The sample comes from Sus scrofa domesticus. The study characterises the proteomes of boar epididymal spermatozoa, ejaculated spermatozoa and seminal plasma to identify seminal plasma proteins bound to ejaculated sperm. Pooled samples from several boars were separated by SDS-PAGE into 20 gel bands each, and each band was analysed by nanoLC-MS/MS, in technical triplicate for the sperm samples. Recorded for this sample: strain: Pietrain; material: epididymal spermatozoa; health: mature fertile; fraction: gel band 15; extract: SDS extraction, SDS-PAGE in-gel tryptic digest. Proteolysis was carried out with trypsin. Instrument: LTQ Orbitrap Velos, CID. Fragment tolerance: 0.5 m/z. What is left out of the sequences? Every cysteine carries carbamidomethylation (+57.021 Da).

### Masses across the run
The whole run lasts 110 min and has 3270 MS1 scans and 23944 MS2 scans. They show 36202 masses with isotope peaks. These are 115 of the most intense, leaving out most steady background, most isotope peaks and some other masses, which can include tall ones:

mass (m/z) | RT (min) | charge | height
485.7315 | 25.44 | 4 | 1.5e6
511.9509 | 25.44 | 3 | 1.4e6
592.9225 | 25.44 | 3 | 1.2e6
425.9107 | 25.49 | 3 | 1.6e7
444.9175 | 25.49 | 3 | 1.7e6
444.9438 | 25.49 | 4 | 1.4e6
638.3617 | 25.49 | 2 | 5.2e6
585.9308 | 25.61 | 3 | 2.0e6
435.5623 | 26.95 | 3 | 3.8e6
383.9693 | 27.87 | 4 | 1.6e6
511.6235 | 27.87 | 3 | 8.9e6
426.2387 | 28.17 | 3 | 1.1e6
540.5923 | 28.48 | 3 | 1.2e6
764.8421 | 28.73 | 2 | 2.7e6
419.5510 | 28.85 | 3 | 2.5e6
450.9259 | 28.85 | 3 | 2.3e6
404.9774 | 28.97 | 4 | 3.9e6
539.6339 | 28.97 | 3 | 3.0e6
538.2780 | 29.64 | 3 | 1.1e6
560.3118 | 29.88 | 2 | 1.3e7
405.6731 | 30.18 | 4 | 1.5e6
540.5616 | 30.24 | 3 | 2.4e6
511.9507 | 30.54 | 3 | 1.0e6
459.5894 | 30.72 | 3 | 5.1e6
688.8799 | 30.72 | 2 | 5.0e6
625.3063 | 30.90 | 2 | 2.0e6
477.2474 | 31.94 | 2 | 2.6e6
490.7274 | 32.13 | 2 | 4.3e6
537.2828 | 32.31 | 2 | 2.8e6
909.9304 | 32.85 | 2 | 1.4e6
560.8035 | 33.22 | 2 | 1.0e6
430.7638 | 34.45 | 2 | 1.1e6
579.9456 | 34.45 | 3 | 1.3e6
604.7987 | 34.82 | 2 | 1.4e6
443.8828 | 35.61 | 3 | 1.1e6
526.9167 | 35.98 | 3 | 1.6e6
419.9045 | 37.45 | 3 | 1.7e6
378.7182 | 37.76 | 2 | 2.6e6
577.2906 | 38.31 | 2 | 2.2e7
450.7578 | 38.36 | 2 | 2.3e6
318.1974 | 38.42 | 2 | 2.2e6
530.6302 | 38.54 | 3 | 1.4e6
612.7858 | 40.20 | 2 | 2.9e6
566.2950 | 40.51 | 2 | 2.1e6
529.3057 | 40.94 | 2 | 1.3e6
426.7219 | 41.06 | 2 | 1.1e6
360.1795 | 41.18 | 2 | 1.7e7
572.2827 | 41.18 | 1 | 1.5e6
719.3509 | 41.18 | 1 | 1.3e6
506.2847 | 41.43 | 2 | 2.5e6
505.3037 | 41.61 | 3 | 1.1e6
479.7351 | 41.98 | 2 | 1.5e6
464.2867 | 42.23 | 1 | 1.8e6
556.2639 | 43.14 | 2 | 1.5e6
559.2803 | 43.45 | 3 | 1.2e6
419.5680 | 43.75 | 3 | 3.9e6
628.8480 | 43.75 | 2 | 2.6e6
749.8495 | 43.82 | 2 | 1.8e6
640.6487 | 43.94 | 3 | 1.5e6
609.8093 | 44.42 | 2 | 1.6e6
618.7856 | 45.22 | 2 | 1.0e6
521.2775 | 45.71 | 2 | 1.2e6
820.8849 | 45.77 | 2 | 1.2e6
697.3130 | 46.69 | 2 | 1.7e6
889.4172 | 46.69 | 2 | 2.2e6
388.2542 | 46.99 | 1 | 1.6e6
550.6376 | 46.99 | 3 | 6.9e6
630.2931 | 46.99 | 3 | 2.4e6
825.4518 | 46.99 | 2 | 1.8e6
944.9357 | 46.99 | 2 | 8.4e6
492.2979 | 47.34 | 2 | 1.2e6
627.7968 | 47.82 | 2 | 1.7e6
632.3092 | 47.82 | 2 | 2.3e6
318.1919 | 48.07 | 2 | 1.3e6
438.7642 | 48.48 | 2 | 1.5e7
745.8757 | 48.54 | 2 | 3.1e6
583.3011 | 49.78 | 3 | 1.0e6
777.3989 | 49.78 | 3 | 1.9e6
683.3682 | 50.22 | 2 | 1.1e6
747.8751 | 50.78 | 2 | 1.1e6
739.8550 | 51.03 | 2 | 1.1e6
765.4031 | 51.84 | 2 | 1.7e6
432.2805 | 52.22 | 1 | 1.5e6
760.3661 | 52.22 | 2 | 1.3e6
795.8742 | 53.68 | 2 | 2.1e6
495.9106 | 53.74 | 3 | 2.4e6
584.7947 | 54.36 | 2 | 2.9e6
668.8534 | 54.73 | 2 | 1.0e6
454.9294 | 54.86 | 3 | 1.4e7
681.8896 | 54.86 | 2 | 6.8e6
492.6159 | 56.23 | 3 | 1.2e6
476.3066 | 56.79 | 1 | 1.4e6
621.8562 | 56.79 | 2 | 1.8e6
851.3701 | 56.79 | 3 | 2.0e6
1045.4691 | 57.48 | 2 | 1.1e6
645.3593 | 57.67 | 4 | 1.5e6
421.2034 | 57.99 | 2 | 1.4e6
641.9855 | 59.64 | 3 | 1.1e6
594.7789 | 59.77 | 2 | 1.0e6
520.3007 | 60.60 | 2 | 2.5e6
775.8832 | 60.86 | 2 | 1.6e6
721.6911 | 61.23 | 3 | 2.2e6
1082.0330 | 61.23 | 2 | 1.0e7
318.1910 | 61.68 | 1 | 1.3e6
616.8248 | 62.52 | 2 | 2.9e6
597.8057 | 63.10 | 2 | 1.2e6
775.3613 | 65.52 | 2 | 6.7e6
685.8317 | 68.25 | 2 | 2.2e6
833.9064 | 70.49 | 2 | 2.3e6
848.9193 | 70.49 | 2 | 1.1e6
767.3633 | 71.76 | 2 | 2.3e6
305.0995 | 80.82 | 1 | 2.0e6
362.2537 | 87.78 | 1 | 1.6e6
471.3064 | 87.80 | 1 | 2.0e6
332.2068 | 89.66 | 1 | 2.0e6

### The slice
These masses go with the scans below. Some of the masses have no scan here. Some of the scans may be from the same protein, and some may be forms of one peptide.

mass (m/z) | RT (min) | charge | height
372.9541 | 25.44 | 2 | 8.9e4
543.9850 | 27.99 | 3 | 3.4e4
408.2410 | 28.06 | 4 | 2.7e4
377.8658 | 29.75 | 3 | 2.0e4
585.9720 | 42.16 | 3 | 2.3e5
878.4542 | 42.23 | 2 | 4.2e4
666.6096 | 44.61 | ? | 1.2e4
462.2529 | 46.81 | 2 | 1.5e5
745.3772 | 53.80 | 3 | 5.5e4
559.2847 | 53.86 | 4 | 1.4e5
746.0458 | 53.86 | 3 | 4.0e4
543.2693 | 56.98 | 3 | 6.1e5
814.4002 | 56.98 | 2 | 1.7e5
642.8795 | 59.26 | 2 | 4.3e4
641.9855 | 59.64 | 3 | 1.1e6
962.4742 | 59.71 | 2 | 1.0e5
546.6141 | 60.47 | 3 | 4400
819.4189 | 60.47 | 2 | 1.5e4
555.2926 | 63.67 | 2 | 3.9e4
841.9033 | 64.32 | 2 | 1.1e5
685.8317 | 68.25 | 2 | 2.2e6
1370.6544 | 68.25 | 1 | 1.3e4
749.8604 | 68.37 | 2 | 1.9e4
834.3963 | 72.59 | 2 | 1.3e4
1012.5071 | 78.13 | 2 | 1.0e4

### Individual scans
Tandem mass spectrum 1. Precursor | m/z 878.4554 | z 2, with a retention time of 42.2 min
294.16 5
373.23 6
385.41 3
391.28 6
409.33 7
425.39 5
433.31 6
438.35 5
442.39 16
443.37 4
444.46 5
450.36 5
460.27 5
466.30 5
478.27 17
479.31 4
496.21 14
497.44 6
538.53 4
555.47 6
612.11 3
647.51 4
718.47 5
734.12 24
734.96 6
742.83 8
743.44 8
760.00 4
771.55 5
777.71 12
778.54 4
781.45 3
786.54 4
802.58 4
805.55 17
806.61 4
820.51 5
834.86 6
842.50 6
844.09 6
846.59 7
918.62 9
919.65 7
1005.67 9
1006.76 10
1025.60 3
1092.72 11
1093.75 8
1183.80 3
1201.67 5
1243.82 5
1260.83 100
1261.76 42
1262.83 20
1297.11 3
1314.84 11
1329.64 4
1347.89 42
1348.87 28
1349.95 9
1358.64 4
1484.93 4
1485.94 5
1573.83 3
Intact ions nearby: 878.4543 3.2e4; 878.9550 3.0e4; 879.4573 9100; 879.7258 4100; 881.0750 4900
Best match: SPSHSPASSISYIGPIR
Estimated confidence: 99%
Next best: none close
Source protein: Uncharacterized protein (A0A8D1L8S2)
Peak identities: 385.41 (y3) | 442.39 (y4) | 555.47 (y5) | 718.47 (y6) | 805.55 (y7) | 918.62 (y8) | 1005.67 (y9) | 1092.72 (y10) | 1260.83 (y12) | 1347.89 (y13) | 1484.93 (y14) | 786.54 (y15 2+) | 409.33 (b4) | 496.21 (b5) | 1201.67 (b12) | 1314.84 (b13) | 425.39 (y4-NH3) | 1243.82 (y12-NH3) | 734.12 (y14-H2O 2+) | 777.71 (y15-H2O 2+) | 391.28 (b4-H2O) | 478.27 (b5-H2O) | 820.51 (b9-H2O) | 443.37 (y4 M+1) | 806.61 (y7 M+1) | 1093.75 (y10 M+1) | 1261.76 (y12 M+1) | 1348.87 (y13 M+1)

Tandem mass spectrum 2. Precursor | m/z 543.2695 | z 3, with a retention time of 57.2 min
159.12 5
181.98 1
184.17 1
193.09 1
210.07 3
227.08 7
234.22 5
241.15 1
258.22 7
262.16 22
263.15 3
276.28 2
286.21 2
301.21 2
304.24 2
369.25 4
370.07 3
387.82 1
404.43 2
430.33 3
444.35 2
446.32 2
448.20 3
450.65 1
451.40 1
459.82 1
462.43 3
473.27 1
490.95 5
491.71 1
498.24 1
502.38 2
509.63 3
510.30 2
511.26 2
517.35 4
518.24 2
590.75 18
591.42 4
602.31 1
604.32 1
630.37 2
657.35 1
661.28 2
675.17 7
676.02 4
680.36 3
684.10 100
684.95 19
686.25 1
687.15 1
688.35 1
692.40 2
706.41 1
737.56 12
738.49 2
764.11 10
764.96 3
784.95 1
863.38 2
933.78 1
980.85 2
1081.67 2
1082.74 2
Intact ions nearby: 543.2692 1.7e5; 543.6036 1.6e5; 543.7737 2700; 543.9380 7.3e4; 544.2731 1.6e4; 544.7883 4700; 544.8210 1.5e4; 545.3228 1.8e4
Best match: TCWVTGWGYLKEK
Estimated confidence: 99%
Next best: none close
Source protein: Acrosin (ACR, P08001)
Peak identities: 404.43 (y3) | 517.35 (y4) | 680.36 (y5) | 737.56 (y6) | 369.25 (y6 2+) | 462.43 (y7 2+) | 490.95 (y8 2+) | 1081.67 (y9) | 590.75 (y10 2+) | 684.10 (y11 2+) | 764.11 (y12 2+) | 262.16 (b2) | 448.20 (b3) | 258.22 (y2-H2O) | 630.37 (b5-H2O) | 234.22 (a2) | 159.12 (W immonium) | 518.24 (y4 M+1) | 738.49 (y6 M+1)

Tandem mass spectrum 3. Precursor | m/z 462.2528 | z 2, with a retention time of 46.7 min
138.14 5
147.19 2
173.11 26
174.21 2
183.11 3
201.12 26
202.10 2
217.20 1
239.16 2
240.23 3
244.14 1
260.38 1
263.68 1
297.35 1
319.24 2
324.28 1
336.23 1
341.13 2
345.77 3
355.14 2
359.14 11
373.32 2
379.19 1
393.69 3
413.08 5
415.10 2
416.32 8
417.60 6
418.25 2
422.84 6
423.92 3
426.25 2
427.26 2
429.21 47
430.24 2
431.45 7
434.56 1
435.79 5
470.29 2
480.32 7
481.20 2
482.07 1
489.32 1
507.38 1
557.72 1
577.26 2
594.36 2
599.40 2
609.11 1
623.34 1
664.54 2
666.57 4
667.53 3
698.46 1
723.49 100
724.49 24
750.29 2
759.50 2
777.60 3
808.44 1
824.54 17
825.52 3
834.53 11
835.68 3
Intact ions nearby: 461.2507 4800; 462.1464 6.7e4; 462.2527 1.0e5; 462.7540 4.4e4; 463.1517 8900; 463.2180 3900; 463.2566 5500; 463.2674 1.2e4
Best match: VTGWGYLK
Estimated confidence: 99%
Next best: none close
Source protein: Acrosin (ACR, P08001)
Peak identities: 480.32 (y4) | 666.57 (y5) | 723.49 (y6) | 824.54 (y7) | 201.12 (b2) | 664.54 (b6) | 777.60 (b7) | 183.11 (b2-H2O) | 240.23 (b3-H2O) | 426.25 (b4-H2O) | 173.11 (a2) | 416.32 (a4) | 481.20 (y4 M+1) | 724.49 (y6 M+1) | 825.52 (y7 M+1)

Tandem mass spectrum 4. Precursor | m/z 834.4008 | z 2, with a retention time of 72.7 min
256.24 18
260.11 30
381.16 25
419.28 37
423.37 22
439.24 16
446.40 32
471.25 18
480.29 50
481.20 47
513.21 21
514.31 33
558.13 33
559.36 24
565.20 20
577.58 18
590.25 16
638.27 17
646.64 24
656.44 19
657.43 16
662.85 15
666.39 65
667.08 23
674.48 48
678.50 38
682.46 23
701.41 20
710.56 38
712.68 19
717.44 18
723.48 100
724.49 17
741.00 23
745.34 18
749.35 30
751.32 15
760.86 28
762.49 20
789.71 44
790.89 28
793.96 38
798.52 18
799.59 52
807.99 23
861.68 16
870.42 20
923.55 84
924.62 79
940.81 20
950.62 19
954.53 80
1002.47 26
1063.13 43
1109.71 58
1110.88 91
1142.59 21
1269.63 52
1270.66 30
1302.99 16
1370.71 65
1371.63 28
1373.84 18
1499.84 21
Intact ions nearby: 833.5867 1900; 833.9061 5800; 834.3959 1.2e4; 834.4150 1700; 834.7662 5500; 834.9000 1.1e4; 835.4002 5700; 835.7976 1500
Relative to scan 3, the neutral mass is about 744.30 Da heavier. The peaks in common include that scan's y4, y5 and y6.
Best match: APQ[+0.9840]TCWVTGWGYLK
Estimated confidence: 90%
Next best: none close
Source protein: Acrosin (ACR, P08001)
Peak identities: 260.11 (y2) | 423.37 (y3) | 480.29 (y4) | 666.39 (y5) | 723.48 (y6) | 923.55 (y8) | 1109.71 (y9) | 1269.63 (y10) | 1370.71 (y11) | 1499.84 (y12) | 745.34 (b6) | 1002.47 (b9) | 381.16 (b4-H2O) | 724.49 (y6 M+1) | 1270.66 (y10 M+1) | 1371.63 (y11 M+1)

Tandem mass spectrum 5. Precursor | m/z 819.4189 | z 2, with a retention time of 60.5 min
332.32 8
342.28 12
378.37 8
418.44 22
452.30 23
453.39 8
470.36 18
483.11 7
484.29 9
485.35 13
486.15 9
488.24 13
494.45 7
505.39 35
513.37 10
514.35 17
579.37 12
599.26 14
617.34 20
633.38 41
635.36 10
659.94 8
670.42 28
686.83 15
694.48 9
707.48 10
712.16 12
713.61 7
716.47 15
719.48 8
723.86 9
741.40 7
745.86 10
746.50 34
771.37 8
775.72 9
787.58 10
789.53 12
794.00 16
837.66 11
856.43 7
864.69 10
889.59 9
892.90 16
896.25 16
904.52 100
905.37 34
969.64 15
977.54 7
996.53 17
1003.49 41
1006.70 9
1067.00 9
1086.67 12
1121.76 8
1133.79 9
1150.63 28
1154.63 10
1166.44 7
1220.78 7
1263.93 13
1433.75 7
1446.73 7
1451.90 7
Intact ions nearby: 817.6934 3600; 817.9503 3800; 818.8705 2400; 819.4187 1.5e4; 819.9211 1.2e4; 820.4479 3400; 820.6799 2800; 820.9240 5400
Best match: SVSTLM[+15.9949]VSALQSGWR
Estimated confidence: 99%
Next best: none close
Source protein: Sperm acrosome developmental regulator (LOC100514038, A0A4X1UB69)
Peak identities: 418.44 (y3) | 505.39 (y4) | 633.38 (y5) | 746.50 (y6) | 904.52 (y8) | 1003.49 (y9) | 1150.63 (y10) | 1263.93 (y11) | 1451.90 (y13) | 635.36 (b6) | 1133.79 (b11) | 1220.78 (b12) | 1433.75 (y13-H2O) | 470.36 (b5-H2O) | 617.34 (b6-H2O) | 716.47 (b7-H2O) | 1446.73 (b14-NH3) | 977.54 (a10) | 488.24 (b5 or y4-NH3) | 905.37 (y8 M+1)

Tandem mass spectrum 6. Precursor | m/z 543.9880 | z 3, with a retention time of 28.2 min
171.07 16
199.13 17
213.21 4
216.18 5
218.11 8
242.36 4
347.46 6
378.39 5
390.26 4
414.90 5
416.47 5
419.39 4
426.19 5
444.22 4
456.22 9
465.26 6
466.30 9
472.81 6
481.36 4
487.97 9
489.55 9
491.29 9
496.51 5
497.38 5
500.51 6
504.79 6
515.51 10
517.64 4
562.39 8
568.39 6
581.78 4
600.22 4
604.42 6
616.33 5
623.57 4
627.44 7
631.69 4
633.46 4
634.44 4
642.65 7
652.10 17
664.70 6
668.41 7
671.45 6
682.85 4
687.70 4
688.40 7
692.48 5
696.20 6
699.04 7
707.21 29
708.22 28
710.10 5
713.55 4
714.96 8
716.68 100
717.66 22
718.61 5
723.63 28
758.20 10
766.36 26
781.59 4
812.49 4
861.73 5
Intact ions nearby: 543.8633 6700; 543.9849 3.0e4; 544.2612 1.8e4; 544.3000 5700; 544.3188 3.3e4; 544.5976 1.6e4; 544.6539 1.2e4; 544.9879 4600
Best match: VVETLKVVEASKEAK
Estimated confidence: 95%
Next best: none close
Source protein: Sperm acrosome developmental regulator (LOC100514038, A0A4X1UB69)
Peak identities: 218.11 (y2) | 562.39 (y5) | 652.10 (y12 2+) | 716.68 (y13 2+) | 766.36 (y14 2+) | 199.13 (b2) | 707.21 (b13 2+) | 171.07 (a2)

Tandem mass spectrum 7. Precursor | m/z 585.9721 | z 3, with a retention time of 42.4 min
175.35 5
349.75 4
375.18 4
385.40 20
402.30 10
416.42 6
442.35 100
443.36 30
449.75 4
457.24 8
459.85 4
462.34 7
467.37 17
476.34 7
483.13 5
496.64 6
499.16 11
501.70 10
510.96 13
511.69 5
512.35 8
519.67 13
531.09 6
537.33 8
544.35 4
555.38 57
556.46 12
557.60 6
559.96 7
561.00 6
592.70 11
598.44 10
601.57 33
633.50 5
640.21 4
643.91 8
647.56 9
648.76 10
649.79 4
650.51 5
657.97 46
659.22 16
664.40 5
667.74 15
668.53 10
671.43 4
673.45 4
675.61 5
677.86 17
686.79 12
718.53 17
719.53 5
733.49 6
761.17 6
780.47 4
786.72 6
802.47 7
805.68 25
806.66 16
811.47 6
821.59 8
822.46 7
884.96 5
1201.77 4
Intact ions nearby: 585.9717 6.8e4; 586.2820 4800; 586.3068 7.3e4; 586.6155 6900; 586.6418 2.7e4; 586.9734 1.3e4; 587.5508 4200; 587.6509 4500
Same neutral mass as scan 1, in a different charge state and at about the same time. Recurring here: scan 1's b12, y3, y4, y5, y6, y7 and y15 2+.
Best match: SPSHSPASSISYIGPIR
Estimated confidence: 99%
Next best: none close
Source protein: Uncharacterized protein (A0A8D1L8S2)
Peak identities: 175.35 (y1) | 385.40 (y3) | 442.35 (y4) | 555.38 (y5) | 718.53 (y6) | 805.68 (y7) | 459.85 (y8 2+) | 786.72 (y15 2+) | 664.40 (b7) | 476.34 (b10 2+) | 519.67 (b11 2+) | 1201.77 (b12) | 601.57 (b12 2+) | 657.97 (b13 2+) | 686.79 (b14 2+) | 733.49 (b8-H2O) | 467.37 (b10-H2O 2+) | 510.96 (b11-H2O 2+) | 592.70 (b12-H2O 2+) | 648.76 (b13-H2O 2+) | 443.36 (y4 M+1) | 556.46 (y5 M+1) | 719.53 (y6 M+1) | 806.66 (y7 M+1)

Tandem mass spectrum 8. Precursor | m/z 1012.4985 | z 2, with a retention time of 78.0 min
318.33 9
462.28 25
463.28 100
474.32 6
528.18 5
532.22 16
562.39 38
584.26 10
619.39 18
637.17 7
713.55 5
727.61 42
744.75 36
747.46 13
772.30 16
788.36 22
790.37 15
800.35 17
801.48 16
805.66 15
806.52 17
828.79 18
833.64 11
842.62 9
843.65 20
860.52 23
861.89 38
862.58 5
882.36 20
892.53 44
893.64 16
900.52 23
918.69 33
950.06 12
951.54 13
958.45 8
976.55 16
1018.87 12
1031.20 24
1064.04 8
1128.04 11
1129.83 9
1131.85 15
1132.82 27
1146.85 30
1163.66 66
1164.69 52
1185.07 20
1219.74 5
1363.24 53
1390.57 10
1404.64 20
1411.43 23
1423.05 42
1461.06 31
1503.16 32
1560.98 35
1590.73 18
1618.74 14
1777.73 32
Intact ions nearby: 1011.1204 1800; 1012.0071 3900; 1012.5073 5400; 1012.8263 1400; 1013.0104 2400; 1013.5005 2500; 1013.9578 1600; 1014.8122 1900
Best match: AEN[+0.9840]TFVVVGITSWGVGCAR
Estimated confidence: 75%
Next best: AENTFVVVGITSWGVGCAR at M+1 (10%); something else (15%)
The extra dalton could be deamidation or an isotope peak.
Source protein: Acrosin (ACR, P08001)
Peak identities (first sequence): 463.28 (y4) | 562.39 (y5) | 619.39 (y6) | 805.66 (y7) | 892.53 (y8) | 1163.66 (y11) | 1461.06 (y14) | 918.69 (b9) | 1132.82 (b11) | 1219.74 (b12) | 1618.74 (b16) | 788.36 (y7-NH3) | 976.55 (y9-NH3) | 843.65 (b8-H2O) | 900.52 (b9-H2O) | 833.64 (a8) | 893.64 (y8 M+1) | 1164.69 (y11 M+1)

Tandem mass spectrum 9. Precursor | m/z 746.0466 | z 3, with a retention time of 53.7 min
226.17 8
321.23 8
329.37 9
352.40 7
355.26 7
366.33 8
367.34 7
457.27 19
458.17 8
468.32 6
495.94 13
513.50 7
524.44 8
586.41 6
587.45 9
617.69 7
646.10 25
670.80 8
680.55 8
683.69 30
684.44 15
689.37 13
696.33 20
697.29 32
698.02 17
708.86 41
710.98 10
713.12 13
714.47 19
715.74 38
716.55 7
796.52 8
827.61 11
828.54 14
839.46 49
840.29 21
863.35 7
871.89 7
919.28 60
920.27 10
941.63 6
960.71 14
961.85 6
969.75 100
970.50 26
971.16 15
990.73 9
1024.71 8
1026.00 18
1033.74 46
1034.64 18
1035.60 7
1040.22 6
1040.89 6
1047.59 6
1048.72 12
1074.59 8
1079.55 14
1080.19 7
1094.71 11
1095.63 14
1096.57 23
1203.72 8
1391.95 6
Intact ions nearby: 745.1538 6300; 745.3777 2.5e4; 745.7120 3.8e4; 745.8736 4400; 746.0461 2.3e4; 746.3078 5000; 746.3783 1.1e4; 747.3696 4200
Best match: APQTCWVTGWGYLKEKGPR at M+2
Estimated confidence: 99%
Next best: none close
Source protein: Acrosin (ACR, P08001)
Peak identities: 329.37 (y3) | 457.27 (y4) | 586.41 (y5) | 714.47 (y6) | 827.61 (y7) | 990.73 (y8) | 495.94 (y8 2+) | 1047.59 (y9) | 524.44 (y9 2+) | 617.69 (y10 2+) | 646.10 (y11 2+) | 1391.95 (y12) | 919.28 (y15 2+) | 969.75 (y16 2+) | 1033.74 (y17 2+) | 689.37 (y17 3+) | 960.71 (y16-H2O 2+) | 1024.71 (y17-H2O 2+) | 696.33 (y12 2+ or y6-H2O) | 458.17 (y4 M+1)

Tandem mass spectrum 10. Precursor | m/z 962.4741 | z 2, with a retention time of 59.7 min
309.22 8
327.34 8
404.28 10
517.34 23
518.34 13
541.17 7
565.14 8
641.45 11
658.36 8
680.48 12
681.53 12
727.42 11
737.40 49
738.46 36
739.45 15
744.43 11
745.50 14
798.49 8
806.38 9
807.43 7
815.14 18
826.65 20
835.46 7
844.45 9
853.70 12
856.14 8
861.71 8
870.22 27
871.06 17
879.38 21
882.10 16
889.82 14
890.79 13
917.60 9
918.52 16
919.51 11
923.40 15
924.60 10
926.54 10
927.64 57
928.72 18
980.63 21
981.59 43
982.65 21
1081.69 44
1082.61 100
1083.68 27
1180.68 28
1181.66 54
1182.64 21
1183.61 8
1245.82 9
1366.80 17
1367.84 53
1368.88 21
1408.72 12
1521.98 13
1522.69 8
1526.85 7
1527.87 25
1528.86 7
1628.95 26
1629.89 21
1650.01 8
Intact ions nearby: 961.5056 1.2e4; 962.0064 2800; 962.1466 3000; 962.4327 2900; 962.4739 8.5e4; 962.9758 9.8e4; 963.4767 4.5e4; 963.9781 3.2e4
Compared with scan 2, this peptide measures about 296.15 Da heavier. Shared peaks include scan 2's y3, y4, y5, y6 and y9. Moved by the same mass: scan 2's b3 to 744.43 (b6 here).
Best match: APQTCWVTGWGYLKEK
Estimated confidence: 99%
Next best: none close
Source protein: Acrosin (ACR, P08001)
Peak identities: 404.28 (y3) | 517.34 (y4) | 680.48 (y5) | 737.40 (y6) | 923.40 (y7) | 980.63 (y8) | 1081.69 (y9) | 1180.68 (y10) | 1366.80 (y11) | 1526.85 (y12) | 744.43 (b6) | 541.17 (b5-NH3) | 727.42 (b6-NH3) | 926.54 (b8-H2O)

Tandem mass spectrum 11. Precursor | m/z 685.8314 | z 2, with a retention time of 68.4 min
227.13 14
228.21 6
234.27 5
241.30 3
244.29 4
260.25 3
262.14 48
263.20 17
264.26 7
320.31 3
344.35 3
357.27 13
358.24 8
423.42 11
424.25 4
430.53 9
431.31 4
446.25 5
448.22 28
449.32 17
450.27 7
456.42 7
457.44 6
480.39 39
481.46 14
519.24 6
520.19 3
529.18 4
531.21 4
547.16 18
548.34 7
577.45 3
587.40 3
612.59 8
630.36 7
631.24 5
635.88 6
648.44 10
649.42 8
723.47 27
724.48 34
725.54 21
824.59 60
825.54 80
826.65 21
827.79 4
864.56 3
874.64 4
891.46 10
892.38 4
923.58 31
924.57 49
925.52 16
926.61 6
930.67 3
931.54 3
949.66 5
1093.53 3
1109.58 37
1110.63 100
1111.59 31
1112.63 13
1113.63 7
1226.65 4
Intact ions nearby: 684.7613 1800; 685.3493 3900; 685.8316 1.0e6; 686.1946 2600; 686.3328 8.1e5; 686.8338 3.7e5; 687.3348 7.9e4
Relative to scan 2, the neutral mass is about 257.14 Da lighter. Shared peaks include scan 2's b2 and b3. Moved by the same mass: scan 2's y4 to 260.25 (y2 here), y5 to 423.42 (y3 here), y6 to 480.39 (y4 here), y9 to 824.59 (y7 here).
Best match: TCWVTGWGYLK
Estimated confidence: 99%
Next best: none close
Source protein: Acrosin (ACR, P08001)
Peak identities: 260.25 (y2) | 423.42 (y3) | 480.39 (y4) | 723.47 (y6) | 824.59 (y7) | 923.58 (y8) | 1109.58 (y9) | 262.14 (b2) | 448.22 (b3) | 648.44 (b5) | 891.46 (b7) | 244.29 (b2-H2O) | 630.36 (b5-H2O) | 1093.53 (b9-H2O) | 234.27 (a2) | 519.24 (a4) | 424.25 (y3 M+1) | 481.46 (y4 M+1) | 892.38 (b7 M+1)

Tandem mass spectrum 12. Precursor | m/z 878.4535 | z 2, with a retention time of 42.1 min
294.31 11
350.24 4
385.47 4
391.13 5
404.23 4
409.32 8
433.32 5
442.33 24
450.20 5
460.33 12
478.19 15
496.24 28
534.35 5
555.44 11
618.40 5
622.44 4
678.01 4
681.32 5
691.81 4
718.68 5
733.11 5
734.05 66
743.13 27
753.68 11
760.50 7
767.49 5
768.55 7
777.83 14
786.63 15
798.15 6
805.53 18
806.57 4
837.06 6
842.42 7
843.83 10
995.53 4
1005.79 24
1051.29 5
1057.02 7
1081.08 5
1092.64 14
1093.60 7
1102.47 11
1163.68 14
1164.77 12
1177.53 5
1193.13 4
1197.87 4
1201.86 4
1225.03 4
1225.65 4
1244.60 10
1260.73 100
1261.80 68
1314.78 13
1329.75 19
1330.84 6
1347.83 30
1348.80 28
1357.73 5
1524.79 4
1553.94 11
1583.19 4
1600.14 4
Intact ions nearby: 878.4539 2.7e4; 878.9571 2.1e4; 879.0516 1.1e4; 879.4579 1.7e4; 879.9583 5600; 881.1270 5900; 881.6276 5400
The same neutral mass as scan 7, at another charge and at about the same time. Shared peaks include scan 7's y3, y4, y5, y6, y7 and y15 2+.
Best match: SPSHSPASSISYIGPIR
Estimated confidence: 99%
Next best: none close
Source protein: Uncharacterized protein (A0A8D1L8S2)
Peak identities: 385.47 (y3) | 442.33 (y4) | 555.44 (y5) | 718.68 (y6) | 805.53 (y7) | 1005.79 (y9) | 1092.64 (y10) | 1163.68 (y11) | 1260.73 (y12) | 1347.83 (y13) | 743.13 (y14 2+) | 786.63 (y15 2+) | 409.32 (b4) | 496.24 (b5) | 1314.78 (b13) | 1329.75 (y13-H2O) | 734.05 (y14-H2O 2+) | 391.13 (b4-H2O) | 478.19 (b5-H2O) | 1553.94 (y15-H2O or a16) | 806.57 (y7 M+1) | 1093.60 (y10 M+1) | 1164.77 (y11 M+1) | 1261.80 (y12 M+1) | 1348.80 (y13 M+1)

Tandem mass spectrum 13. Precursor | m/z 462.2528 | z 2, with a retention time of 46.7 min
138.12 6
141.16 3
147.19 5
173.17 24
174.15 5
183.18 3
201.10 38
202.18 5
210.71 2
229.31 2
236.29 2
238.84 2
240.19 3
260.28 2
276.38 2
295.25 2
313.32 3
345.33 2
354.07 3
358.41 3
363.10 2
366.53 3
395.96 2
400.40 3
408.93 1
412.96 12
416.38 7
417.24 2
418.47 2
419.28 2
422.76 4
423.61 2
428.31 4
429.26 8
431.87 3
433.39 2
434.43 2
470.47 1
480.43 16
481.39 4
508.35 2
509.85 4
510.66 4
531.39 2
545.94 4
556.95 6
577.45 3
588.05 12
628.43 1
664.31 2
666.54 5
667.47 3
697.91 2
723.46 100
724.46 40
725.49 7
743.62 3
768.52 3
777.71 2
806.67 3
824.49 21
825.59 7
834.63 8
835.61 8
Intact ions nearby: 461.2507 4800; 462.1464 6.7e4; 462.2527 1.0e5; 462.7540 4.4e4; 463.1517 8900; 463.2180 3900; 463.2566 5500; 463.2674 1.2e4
Same precursor as scan 3 and at about the same time. The peaks in common include scan 3's b2, y4, y5, y6 and y7.
Best match: VTGWGYLK
Estimated confidence: 99%
Next best: none close
Source protein: Acrosin (ACR, P08001)
Peak identities: 147.19 (y1) | 260.28 (y2) | 480.43 (y4) | 666.54 (y5) | 723.46 (y6) | 824.49 (y7) | 412.96 (y7 2+) | 201.10 (b2) | 183.18 (b2-H2O) | 240.19 (b3-H2O) | 173.17 (a2) | 481.39 (y4 M+1) | 724.46 (y6 M+1) | 825.59 (y7 M+1)

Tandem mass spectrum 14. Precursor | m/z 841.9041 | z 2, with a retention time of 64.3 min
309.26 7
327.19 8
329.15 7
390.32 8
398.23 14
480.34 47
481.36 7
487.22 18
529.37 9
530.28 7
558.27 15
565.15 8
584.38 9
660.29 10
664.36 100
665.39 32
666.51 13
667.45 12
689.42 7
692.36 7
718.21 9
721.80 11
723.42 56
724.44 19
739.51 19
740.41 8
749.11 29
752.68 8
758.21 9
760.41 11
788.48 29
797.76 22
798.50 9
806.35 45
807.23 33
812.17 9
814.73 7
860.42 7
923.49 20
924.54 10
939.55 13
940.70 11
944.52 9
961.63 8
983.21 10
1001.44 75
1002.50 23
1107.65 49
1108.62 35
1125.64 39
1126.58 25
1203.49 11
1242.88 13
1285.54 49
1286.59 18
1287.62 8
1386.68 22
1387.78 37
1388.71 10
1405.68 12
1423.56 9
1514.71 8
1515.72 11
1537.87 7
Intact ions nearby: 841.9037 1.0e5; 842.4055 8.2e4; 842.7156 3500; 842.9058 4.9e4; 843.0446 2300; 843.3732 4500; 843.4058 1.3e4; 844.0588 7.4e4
Best match: APQTCW[+15.9949]VTGWGYLK
Estimated confidence: 40%
Next best: APQTCWVTGW[+15.9949]GYLK (35%); something else (25%)
The peaks do not settle the modification site.
Source protein: Acrosin (ACR, P08001), if the peptide is right
Peak identities (first sequence): 480.34 (y4) | 723.42 (y6) | 923.49 (y8) | 1125.64 (y9) | 1285.54 (y10) | 1386.68 (y11) | 1514.71 (y12) | 806.35 (y13 2+) | 398.23 (b4) | 558.27 (b5) | 760.41 (b6) | 1203.49 (b10) | 1423.56 (b12) | 1405.68 (b12-H2O) | 481.36 (y4 M+1) | 724.44 (y6 M+1) | 924.54 (y8 M+1) | 1126.58 (y9 M+1) | 1286.59 (y10 M+1)

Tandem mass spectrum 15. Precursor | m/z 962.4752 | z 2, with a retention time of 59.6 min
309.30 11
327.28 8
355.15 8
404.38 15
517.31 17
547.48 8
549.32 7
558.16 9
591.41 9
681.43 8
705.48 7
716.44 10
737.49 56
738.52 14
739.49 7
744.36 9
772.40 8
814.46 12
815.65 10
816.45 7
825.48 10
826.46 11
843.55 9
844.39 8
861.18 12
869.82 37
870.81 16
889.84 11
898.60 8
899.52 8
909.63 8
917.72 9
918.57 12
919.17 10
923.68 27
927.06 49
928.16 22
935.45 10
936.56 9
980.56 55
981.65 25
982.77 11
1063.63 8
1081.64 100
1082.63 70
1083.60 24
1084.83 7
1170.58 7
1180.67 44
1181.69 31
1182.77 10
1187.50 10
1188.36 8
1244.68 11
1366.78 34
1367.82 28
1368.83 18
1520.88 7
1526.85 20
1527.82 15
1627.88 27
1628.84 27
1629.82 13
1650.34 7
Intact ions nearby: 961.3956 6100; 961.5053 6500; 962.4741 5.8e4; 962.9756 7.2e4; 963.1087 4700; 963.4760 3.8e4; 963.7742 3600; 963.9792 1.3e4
Same precursor as scan 10 and at about the same time. Shared peaks include scan 10's y4, y6, y7, y8, y9, y10, y11 and y12.
Best match: APQTCWVTGWGYLKEK
Estimated confidence: 99%
Next best: none close
Source protein: Acrosin (ACR, P08001)
Peak identities: 404.38 (y3) | 517.31 (y4) | 737.49 (y6) | 923.68 (y7) | 980.56 (y8) | 1081.64 (y9) | 1180.67 (y10) | 1366.78 (y11) | 1526.85 (y12) | 1627.88 (y13) | 814.46 (y13 2+) | 927.06 (y15 2+) | 558.16 (b5) | 744.36 (b6) | 843.55 (b7) | 1187.50 (b10) | 1244.68 (b11) | 1520.88 (b13) | 1063.63 (y9-H2O) | 825.48 (b7-H2O) | 826.46 (b7-NH3) | 1170.58 (b10-NH3) | 716.44 (a6) | 738.52 (y6 M+1) | 981.65 (y8 M+1) | 1082.63 (y9 M+1) | 1181.69 (y10 M+1) | 1188.36 (b10 M+1) | 1367.82 (y11 M+1) | 1527.82 (y12 M+1) | 1628.84 (y13 M+1)

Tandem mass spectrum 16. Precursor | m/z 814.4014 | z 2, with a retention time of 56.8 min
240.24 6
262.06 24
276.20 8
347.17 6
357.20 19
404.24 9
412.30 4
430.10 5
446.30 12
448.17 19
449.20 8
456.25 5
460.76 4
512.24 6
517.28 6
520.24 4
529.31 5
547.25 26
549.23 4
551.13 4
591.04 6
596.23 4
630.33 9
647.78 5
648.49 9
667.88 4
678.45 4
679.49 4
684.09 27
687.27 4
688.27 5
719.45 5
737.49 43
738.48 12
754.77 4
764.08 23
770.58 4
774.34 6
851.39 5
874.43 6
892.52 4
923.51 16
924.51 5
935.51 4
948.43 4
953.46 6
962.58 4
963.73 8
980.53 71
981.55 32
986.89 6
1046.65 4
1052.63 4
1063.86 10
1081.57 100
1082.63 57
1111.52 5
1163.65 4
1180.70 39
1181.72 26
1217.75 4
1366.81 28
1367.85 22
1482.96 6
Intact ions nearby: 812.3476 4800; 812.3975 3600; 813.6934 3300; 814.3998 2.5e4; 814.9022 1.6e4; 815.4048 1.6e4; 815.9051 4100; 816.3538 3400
Same neutral mass as scan 2, in a different charge state and at about the same time. Recurring here: scan 2's b3, y3, y4, y6, y9, y10 2+, y11 2+ and y12 2+.
Best match: TCWVTGWGYLKEK
Estimated confidence: 99%
Next best: none close
Source protein: Acrosin (ACR, P08001)
Peak identities: 276.20 (y2) | 404.24 (y3) | 517.28 (y4) | 737.49 (y6) | 923.51 (y7) | 980.53 (y8) | 1081.57 (y9) | 1180.70 (y10) | 591.04 (y10 2+) | 1366.81 (y11) | 684.09 (y11 2+) | 764.08 (y12 2+) | 262.06 (b2) | 448.17 (b3) | 547.25 (b4) | 648.49 (b5) | 948.43 (b8) | 1111.52 (b9) | 719.45 (y6-H2O) | 962.58 (y8-H2O) | 1163.65 (y10-NH3) | 430.10 (b3-H2O) | 529.31 (b4-H2O) | 630.33 (b5-H2O) | 687.27 (b6-H2O) | 688.27 (b6-NH3) | 449.20 (b3 M+1) | 738.48 (y6 M+1) | 924.51 (y7 M+1) | 981.55 (y8 M+1) | 1082.63 (y9 M+1) | 1181.72 (y10 M+1) | 1367.85 (y11 M+1)

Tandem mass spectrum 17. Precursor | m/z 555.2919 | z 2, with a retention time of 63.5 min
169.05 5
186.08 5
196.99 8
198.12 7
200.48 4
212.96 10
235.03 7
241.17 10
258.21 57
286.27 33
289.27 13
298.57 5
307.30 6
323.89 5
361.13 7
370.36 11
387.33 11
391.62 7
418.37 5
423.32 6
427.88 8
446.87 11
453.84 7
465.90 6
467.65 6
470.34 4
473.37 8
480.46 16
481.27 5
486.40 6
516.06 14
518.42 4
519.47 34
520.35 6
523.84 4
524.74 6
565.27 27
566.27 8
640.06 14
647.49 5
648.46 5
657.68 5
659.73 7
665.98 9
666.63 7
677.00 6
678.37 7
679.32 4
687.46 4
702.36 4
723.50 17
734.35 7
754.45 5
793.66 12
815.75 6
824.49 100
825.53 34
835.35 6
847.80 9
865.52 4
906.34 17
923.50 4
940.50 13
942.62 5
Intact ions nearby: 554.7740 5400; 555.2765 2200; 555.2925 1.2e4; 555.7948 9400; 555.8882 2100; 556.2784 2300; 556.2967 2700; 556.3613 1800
Compared with scan 3, this peptide measures about 186.08 Da heavier. Recurring here: scan 3's y4, y6 and y7. Shifted by that mass: scan 3's b2 to 387.33 (b3 here).
Best match: WVTGWGYLK
Estimated confidence: 99%
Next best: none close
Source protein: Acrosin (ACR, P08001)
Peak identities: 423.32 (y3) | 480.46 (y4) | 723.50 (y6) | 824.49 (y7) | 286.27 (b2) | 387.33 (b3) | 687.46 (b6) | 258.21 (a2) | 481.27 (y4 M+1) | 825.53 (y7 M+1)

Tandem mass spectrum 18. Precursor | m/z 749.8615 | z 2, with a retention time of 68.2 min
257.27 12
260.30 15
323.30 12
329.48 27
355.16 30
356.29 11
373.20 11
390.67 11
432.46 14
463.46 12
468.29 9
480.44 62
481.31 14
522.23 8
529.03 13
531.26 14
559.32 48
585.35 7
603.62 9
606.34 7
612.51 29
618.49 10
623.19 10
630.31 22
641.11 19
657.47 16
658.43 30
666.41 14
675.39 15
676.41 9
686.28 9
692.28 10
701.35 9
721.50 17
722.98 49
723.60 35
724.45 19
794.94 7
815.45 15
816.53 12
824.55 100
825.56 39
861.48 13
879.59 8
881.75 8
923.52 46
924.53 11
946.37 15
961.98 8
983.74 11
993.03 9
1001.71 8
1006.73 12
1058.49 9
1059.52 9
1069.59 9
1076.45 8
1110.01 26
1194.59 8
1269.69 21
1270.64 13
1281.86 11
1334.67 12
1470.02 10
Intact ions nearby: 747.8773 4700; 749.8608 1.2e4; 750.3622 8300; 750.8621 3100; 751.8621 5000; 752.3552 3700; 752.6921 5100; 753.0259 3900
Compared with scan 11, this peptide measures about 128.06 Da heavier. Shared peaks include that scan's y2, y4, y6, y7 and y8.
Best match: QTCWVTGWGYLK
Estimated confidence: 99%
Next best: none close
Source protein: Acrosin (ACR, P08001)
Peak identities: 260.30 (y2) | 480.44 (y4) | 666.41 (y5) | 723.60 (y6) | 824.55 (y7) | 923.52 (y8) | 1269.69 (y10) | 675.39 (b5) | 1076.45 (b9) | 373.20 (b3-NH3) | 559.32 (b4-NH3) | 658.43 (b5-NH3) | 815.45 (b7-H2O) | 1058.49 (b9-H2O) | 1059.52 (b9-NH3) | 1334.67 (b11-H2O) | 481.31 (y4 M+1) | 724.45 (y6 M+1) | 825.56 (y7 M+1) | 924.53 (y8 M+1) | 1270.64 (y10 M+1)

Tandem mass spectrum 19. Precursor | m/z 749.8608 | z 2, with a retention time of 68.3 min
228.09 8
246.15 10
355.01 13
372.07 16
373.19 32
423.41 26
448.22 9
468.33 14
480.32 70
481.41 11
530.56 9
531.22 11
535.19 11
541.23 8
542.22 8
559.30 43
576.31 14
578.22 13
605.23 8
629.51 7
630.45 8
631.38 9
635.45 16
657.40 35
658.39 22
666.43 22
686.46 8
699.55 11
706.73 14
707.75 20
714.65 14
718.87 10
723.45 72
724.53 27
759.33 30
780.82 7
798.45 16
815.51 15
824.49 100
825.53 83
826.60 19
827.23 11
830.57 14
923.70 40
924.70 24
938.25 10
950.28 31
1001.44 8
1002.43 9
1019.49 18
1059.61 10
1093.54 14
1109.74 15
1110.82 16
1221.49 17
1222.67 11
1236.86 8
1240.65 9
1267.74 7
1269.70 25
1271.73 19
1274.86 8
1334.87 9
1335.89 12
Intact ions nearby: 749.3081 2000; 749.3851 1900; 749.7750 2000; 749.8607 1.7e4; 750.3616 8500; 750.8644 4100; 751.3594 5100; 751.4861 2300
The same precursor as scan 18 and at about the same time. Shared peaks include scan 18's y4, y5, y6, y7, y8 and y10.
Best match: QTCWVTGWGYLK
Estimated confidence: 99%
Next best: none close
Source protein: Acrosin (ACR, P08001)
Peak identities: 423.41 (y3) | 480.32 (y4) | 666.43 (y5) | 723.45 (y6) | 824.49 (y7) | 923.70 (y8) | 1109.74 (y9) | 1269.70 (y10) | 635.45 (y10 2+) | 576.31 (b4) | 1019.49 (b8) | 373.19 (b3-NH3) | 559.30 (b4-NH3) | 657.40 (b5-H2O) | 759.33 (b6-NH3) | 815.51 (b7-H2O) | 1001.44 (b8-H2O) | 1002.43 (b8-NH3) | 1221.49 (b10-H2O) | 481.41 (y4 M+1) | 724.53 (y6 M+1) | 924.70 (y8 M+1) | 1222.67 (b10-H2O M+1)

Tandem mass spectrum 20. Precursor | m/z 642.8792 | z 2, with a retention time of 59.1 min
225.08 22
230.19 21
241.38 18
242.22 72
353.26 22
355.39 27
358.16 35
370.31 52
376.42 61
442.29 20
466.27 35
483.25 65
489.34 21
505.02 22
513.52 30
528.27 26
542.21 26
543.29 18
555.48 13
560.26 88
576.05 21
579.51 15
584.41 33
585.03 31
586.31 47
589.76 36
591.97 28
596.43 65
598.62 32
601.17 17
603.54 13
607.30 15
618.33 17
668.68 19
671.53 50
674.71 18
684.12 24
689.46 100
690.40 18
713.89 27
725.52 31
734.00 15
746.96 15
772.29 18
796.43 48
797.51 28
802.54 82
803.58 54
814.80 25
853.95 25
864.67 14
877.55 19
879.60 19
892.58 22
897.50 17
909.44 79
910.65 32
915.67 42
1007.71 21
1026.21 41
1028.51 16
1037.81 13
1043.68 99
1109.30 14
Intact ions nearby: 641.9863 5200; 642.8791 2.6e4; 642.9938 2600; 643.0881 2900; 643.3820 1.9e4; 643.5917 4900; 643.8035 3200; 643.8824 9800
Best match: LQQLIEALKGTA
Estimated confidence: 99%
Next best: none close
Source protein: Acrosin (ACR, P08001)
Peak identities: 376.42 (y4) | 489.34 (y5) | 560.26 (y6) | 689.46 (y7) | 802.54 (y8) | 915.67 (y9) | 1043.68 (y10) | 586.31 (y11 2+) | 242.22 (b2) | 370.31 (b3) | 483.25 (b4) | 596.43 (b5) | 725.52 (b6) | 796.43 (b7) | 1037.81 (b9) | 598.62 (b11 2+) | 230.19 (y3-H2O) | 353.26 (b3-NH3) | 579.51 (b5-NH3) | 892.58 (b8-NH3) | 690.40 (y7 M+1) | 797.51 (b7 M+1) | 803.58 (y8 M+1)

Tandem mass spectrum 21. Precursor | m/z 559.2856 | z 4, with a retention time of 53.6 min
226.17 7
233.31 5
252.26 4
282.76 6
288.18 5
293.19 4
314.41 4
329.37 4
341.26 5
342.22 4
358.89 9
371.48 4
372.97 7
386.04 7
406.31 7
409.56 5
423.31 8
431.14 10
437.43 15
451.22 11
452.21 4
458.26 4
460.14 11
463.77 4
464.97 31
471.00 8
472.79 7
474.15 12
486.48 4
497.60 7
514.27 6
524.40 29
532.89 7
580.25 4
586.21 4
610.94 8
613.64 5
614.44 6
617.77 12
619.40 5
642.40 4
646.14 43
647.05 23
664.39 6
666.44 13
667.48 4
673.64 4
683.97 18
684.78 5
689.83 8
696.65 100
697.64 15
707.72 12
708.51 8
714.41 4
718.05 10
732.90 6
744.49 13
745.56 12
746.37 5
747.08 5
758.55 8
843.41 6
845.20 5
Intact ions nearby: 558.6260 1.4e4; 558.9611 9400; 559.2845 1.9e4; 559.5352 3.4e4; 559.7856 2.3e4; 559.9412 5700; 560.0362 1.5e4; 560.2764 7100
Against scan 15, this peptide measures about 310.18 Da heavier. Shared peaks include scan 15's b6 and b7. Shifted by that mass: scan 15's y3 to 714.41 (y6 here).
Best match: APQTCWVTGWGYLKEKGPR
Estimated confidence: 99%
Next best: none close
Source protein: Acrosin (ACR, P08001)
Peak identities: 714.41 (y6) | 524.40 (y9 2+) | 617.77 (y10 2+) | 646.14 (y11 2+) | 431.14 (y11 3+) | 696.65 (y12 2+) | 464.97 (y12 3+) | 744.49 (b6) | 843.41 (b7)

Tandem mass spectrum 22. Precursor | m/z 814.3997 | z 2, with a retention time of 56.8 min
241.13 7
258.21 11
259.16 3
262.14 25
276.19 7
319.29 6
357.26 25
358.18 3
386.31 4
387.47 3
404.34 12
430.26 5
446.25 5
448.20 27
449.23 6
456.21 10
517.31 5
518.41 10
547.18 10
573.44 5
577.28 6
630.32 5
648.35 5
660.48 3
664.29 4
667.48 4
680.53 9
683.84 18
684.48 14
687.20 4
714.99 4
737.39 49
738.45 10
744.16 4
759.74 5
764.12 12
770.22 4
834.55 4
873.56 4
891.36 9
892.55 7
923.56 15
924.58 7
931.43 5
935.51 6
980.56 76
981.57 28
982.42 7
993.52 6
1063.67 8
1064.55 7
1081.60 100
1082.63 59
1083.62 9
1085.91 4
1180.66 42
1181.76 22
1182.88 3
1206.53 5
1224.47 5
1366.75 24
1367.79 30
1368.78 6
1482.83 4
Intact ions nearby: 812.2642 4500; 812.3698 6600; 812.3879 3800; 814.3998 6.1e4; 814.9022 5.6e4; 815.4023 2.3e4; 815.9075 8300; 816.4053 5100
Same neutral mass as scan 2, at another charge and at about the same time. Shared peaks include that scan's b3, y3, y4, y5, y6, y9, y11 2+ and y12 2+.
Best match: TCWVTGWGYLKEK
Estimated confidence: 99%
Next best: none close
Source protein: Acrosin (ACR, P08001)
Peak identities: 276.19 (y2) | 404.34 (y3) | 517.31 (y4) | 680.53 (y5) | 737.39 (y6) | 923.56 (y7) | 980.56 (y8) | 1081.60 (y9) | 1180.66 (y10) | 1366.75 (y11) | 683.84 (y11 2+) | 764.12 (y12 2+) | 262.14 (b2) | 448.20 (b3) | 547.18 (b4) | 648.35 (b5) | 891.36 (b7) | 1224.47 (b10) | 258.21 (y2-H2O) | 386.31 (y3-H2O) | 1063.67 (y9-H2O) | 430.26 (b3-H2O) | 630.32 (b5-H2O) | 931.43 (b8-NH3) | 1206.53 (b10-H2O) | 449.23 (b3 M+1) | 738.45 (y6 M+1) | 924.58 (y7 M+1) | 981.57 (y8 M+1) | 1082.63 (y9 M+1) | 1181.76 (y10 M+1)

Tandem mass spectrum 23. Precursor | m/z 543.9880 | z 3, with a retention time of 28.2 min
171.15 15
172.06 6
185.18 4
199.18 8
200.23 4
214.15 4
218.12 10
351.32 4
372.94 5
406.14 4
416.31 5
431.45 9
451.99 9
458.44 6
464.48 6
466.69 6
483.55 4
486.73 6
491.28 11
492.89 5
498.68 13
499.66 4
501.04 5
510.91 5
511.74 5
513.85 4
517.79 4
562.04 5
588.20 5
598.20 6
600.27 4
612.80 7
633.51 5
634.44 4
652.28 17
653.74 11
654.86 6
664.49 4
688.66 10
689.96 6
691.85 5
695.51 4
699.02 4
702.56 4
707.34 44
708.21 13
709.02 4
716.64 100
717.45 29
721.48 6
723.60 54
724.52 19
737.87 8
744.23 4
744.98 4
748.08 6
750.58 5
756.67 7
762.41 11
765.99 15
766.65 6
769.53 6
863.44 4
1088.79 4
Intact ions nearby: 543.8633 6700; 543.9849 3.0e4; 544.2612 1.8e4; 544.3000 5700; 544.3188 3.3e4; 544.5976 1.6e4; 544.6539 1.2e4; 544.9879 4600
Same precursor as scan 6 and at about the same time. The peaks in common include that scan's b2, b13 2+, y2, y13 2+ and y14 2+.
Best match: VVETLKVVEASKEAK
Estimated confidence: 99%
Next best: none close
Source protein: Sperm acrosome developmental regulator (LOC100514038, A0A4X1UB69)
Peak identities: 218.12 (y2) | 762.41 (y7) | 431.45 (y8 2+) | 1088.79 (y10) | 716.64 (y13 2+) | 765.99 (y14 2+) | 199.18 (b2) | 769.53 (b7) | 707.34 (b13 2+) | 171.15 (a2) | 652.28 (y12 2+ or b6-H2O)

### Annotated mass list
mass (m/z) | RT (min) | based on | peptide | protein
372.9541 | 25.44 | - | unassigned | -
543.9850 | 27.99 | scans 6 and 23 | VVETLKVVEASKEAK | Sperm acrosome developmental regulator (A0A4X1UB69)
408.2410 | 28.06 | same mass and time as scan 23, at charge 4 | VVETLKVVEASKEAK | Sperm acrosome developmental regulator (A0A4X1UB69)
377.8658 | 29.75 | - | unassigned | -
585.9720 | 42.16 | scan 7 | SPSHSPASSISYIGPIR | Uncharacterized protein (A0A8D1L8S2)
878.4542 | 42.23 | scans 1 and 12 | SPSHSPASSISYIGPIR | Uncharacterized protein (A0A8D1L8S2)
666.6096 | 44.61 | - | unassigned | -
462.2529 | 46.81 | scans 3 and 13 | VTGWGYLK | ACR
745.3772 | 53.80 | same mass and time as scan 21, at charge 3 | APQTCWVTGWGYLKEKGPR | ACR
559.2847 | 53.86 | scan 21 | APQTCWVTGWGYLKEKGPR | ACR
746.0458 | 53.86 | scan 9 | APQTCWVTGWGYLKEKGPR at M+2 | ACR
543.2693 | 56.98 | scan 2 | TCWVTGWGYLKEK | ACR
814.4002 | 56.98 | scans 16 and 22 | TCWVTGWGYLKEK | ACR
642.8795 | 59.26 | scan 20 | LQQLIEALKGTA | ACR
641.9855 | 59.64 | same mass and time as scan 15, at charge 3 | APQTCWVTGWGYLKEK | ACR
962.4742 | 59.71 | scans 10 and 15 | APQTCWVTGWGYLKEK | ACR
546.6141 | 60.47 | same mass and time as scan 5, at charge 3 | SVSTLM[+15.9949]VSALQSGWR | Sperm acrosome developmental regulator (A0A4X1UB69)
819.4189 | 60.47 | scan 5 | SVSTLM[+15.9949]VSALQSGWR | Sperm acrosome developmental regulator (A0A4X1UB69)
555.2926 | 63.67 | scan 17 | WVTGWGYLK | ACR
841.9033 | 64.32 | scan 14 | APQTCW[+15.9949]VTGWGYLK (only a guess) | ACR, if the peptide is right
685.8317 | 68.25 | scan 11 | TCWVTGWGYLK | ACR
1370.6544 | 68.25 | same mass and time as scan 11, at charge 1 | TCWVTGWGYLK | ACR
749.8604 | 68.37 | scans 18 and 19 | QTCWVTGWGYLK | ACR
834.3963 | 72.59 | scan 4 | APQ[+0.9840]TCWVTGWGYLK | ACR
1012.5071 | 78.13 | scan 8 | AEN[+0.9840]TFVVVGITSWGVGCAR (uncertain) | ACR

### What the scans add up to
- Scans 2, 3, 4, 8, 9, 10, 11, 13, 15, 16, 17, 18, 19, 20, 21 and 22: 10 peptides of Acrosin (ACR, P08001). These scans cover residues 171-189, 248-266 and 383-394 of its 415 residues. Scan 14 may belong here too.
- Scans 5, 6 and 23: 2 peptides of Sperm acrosome developmental regulator (LOC100514038, A0A4X1UB69). These scans cover residues 352-366 and 411-425 of its 507 residues.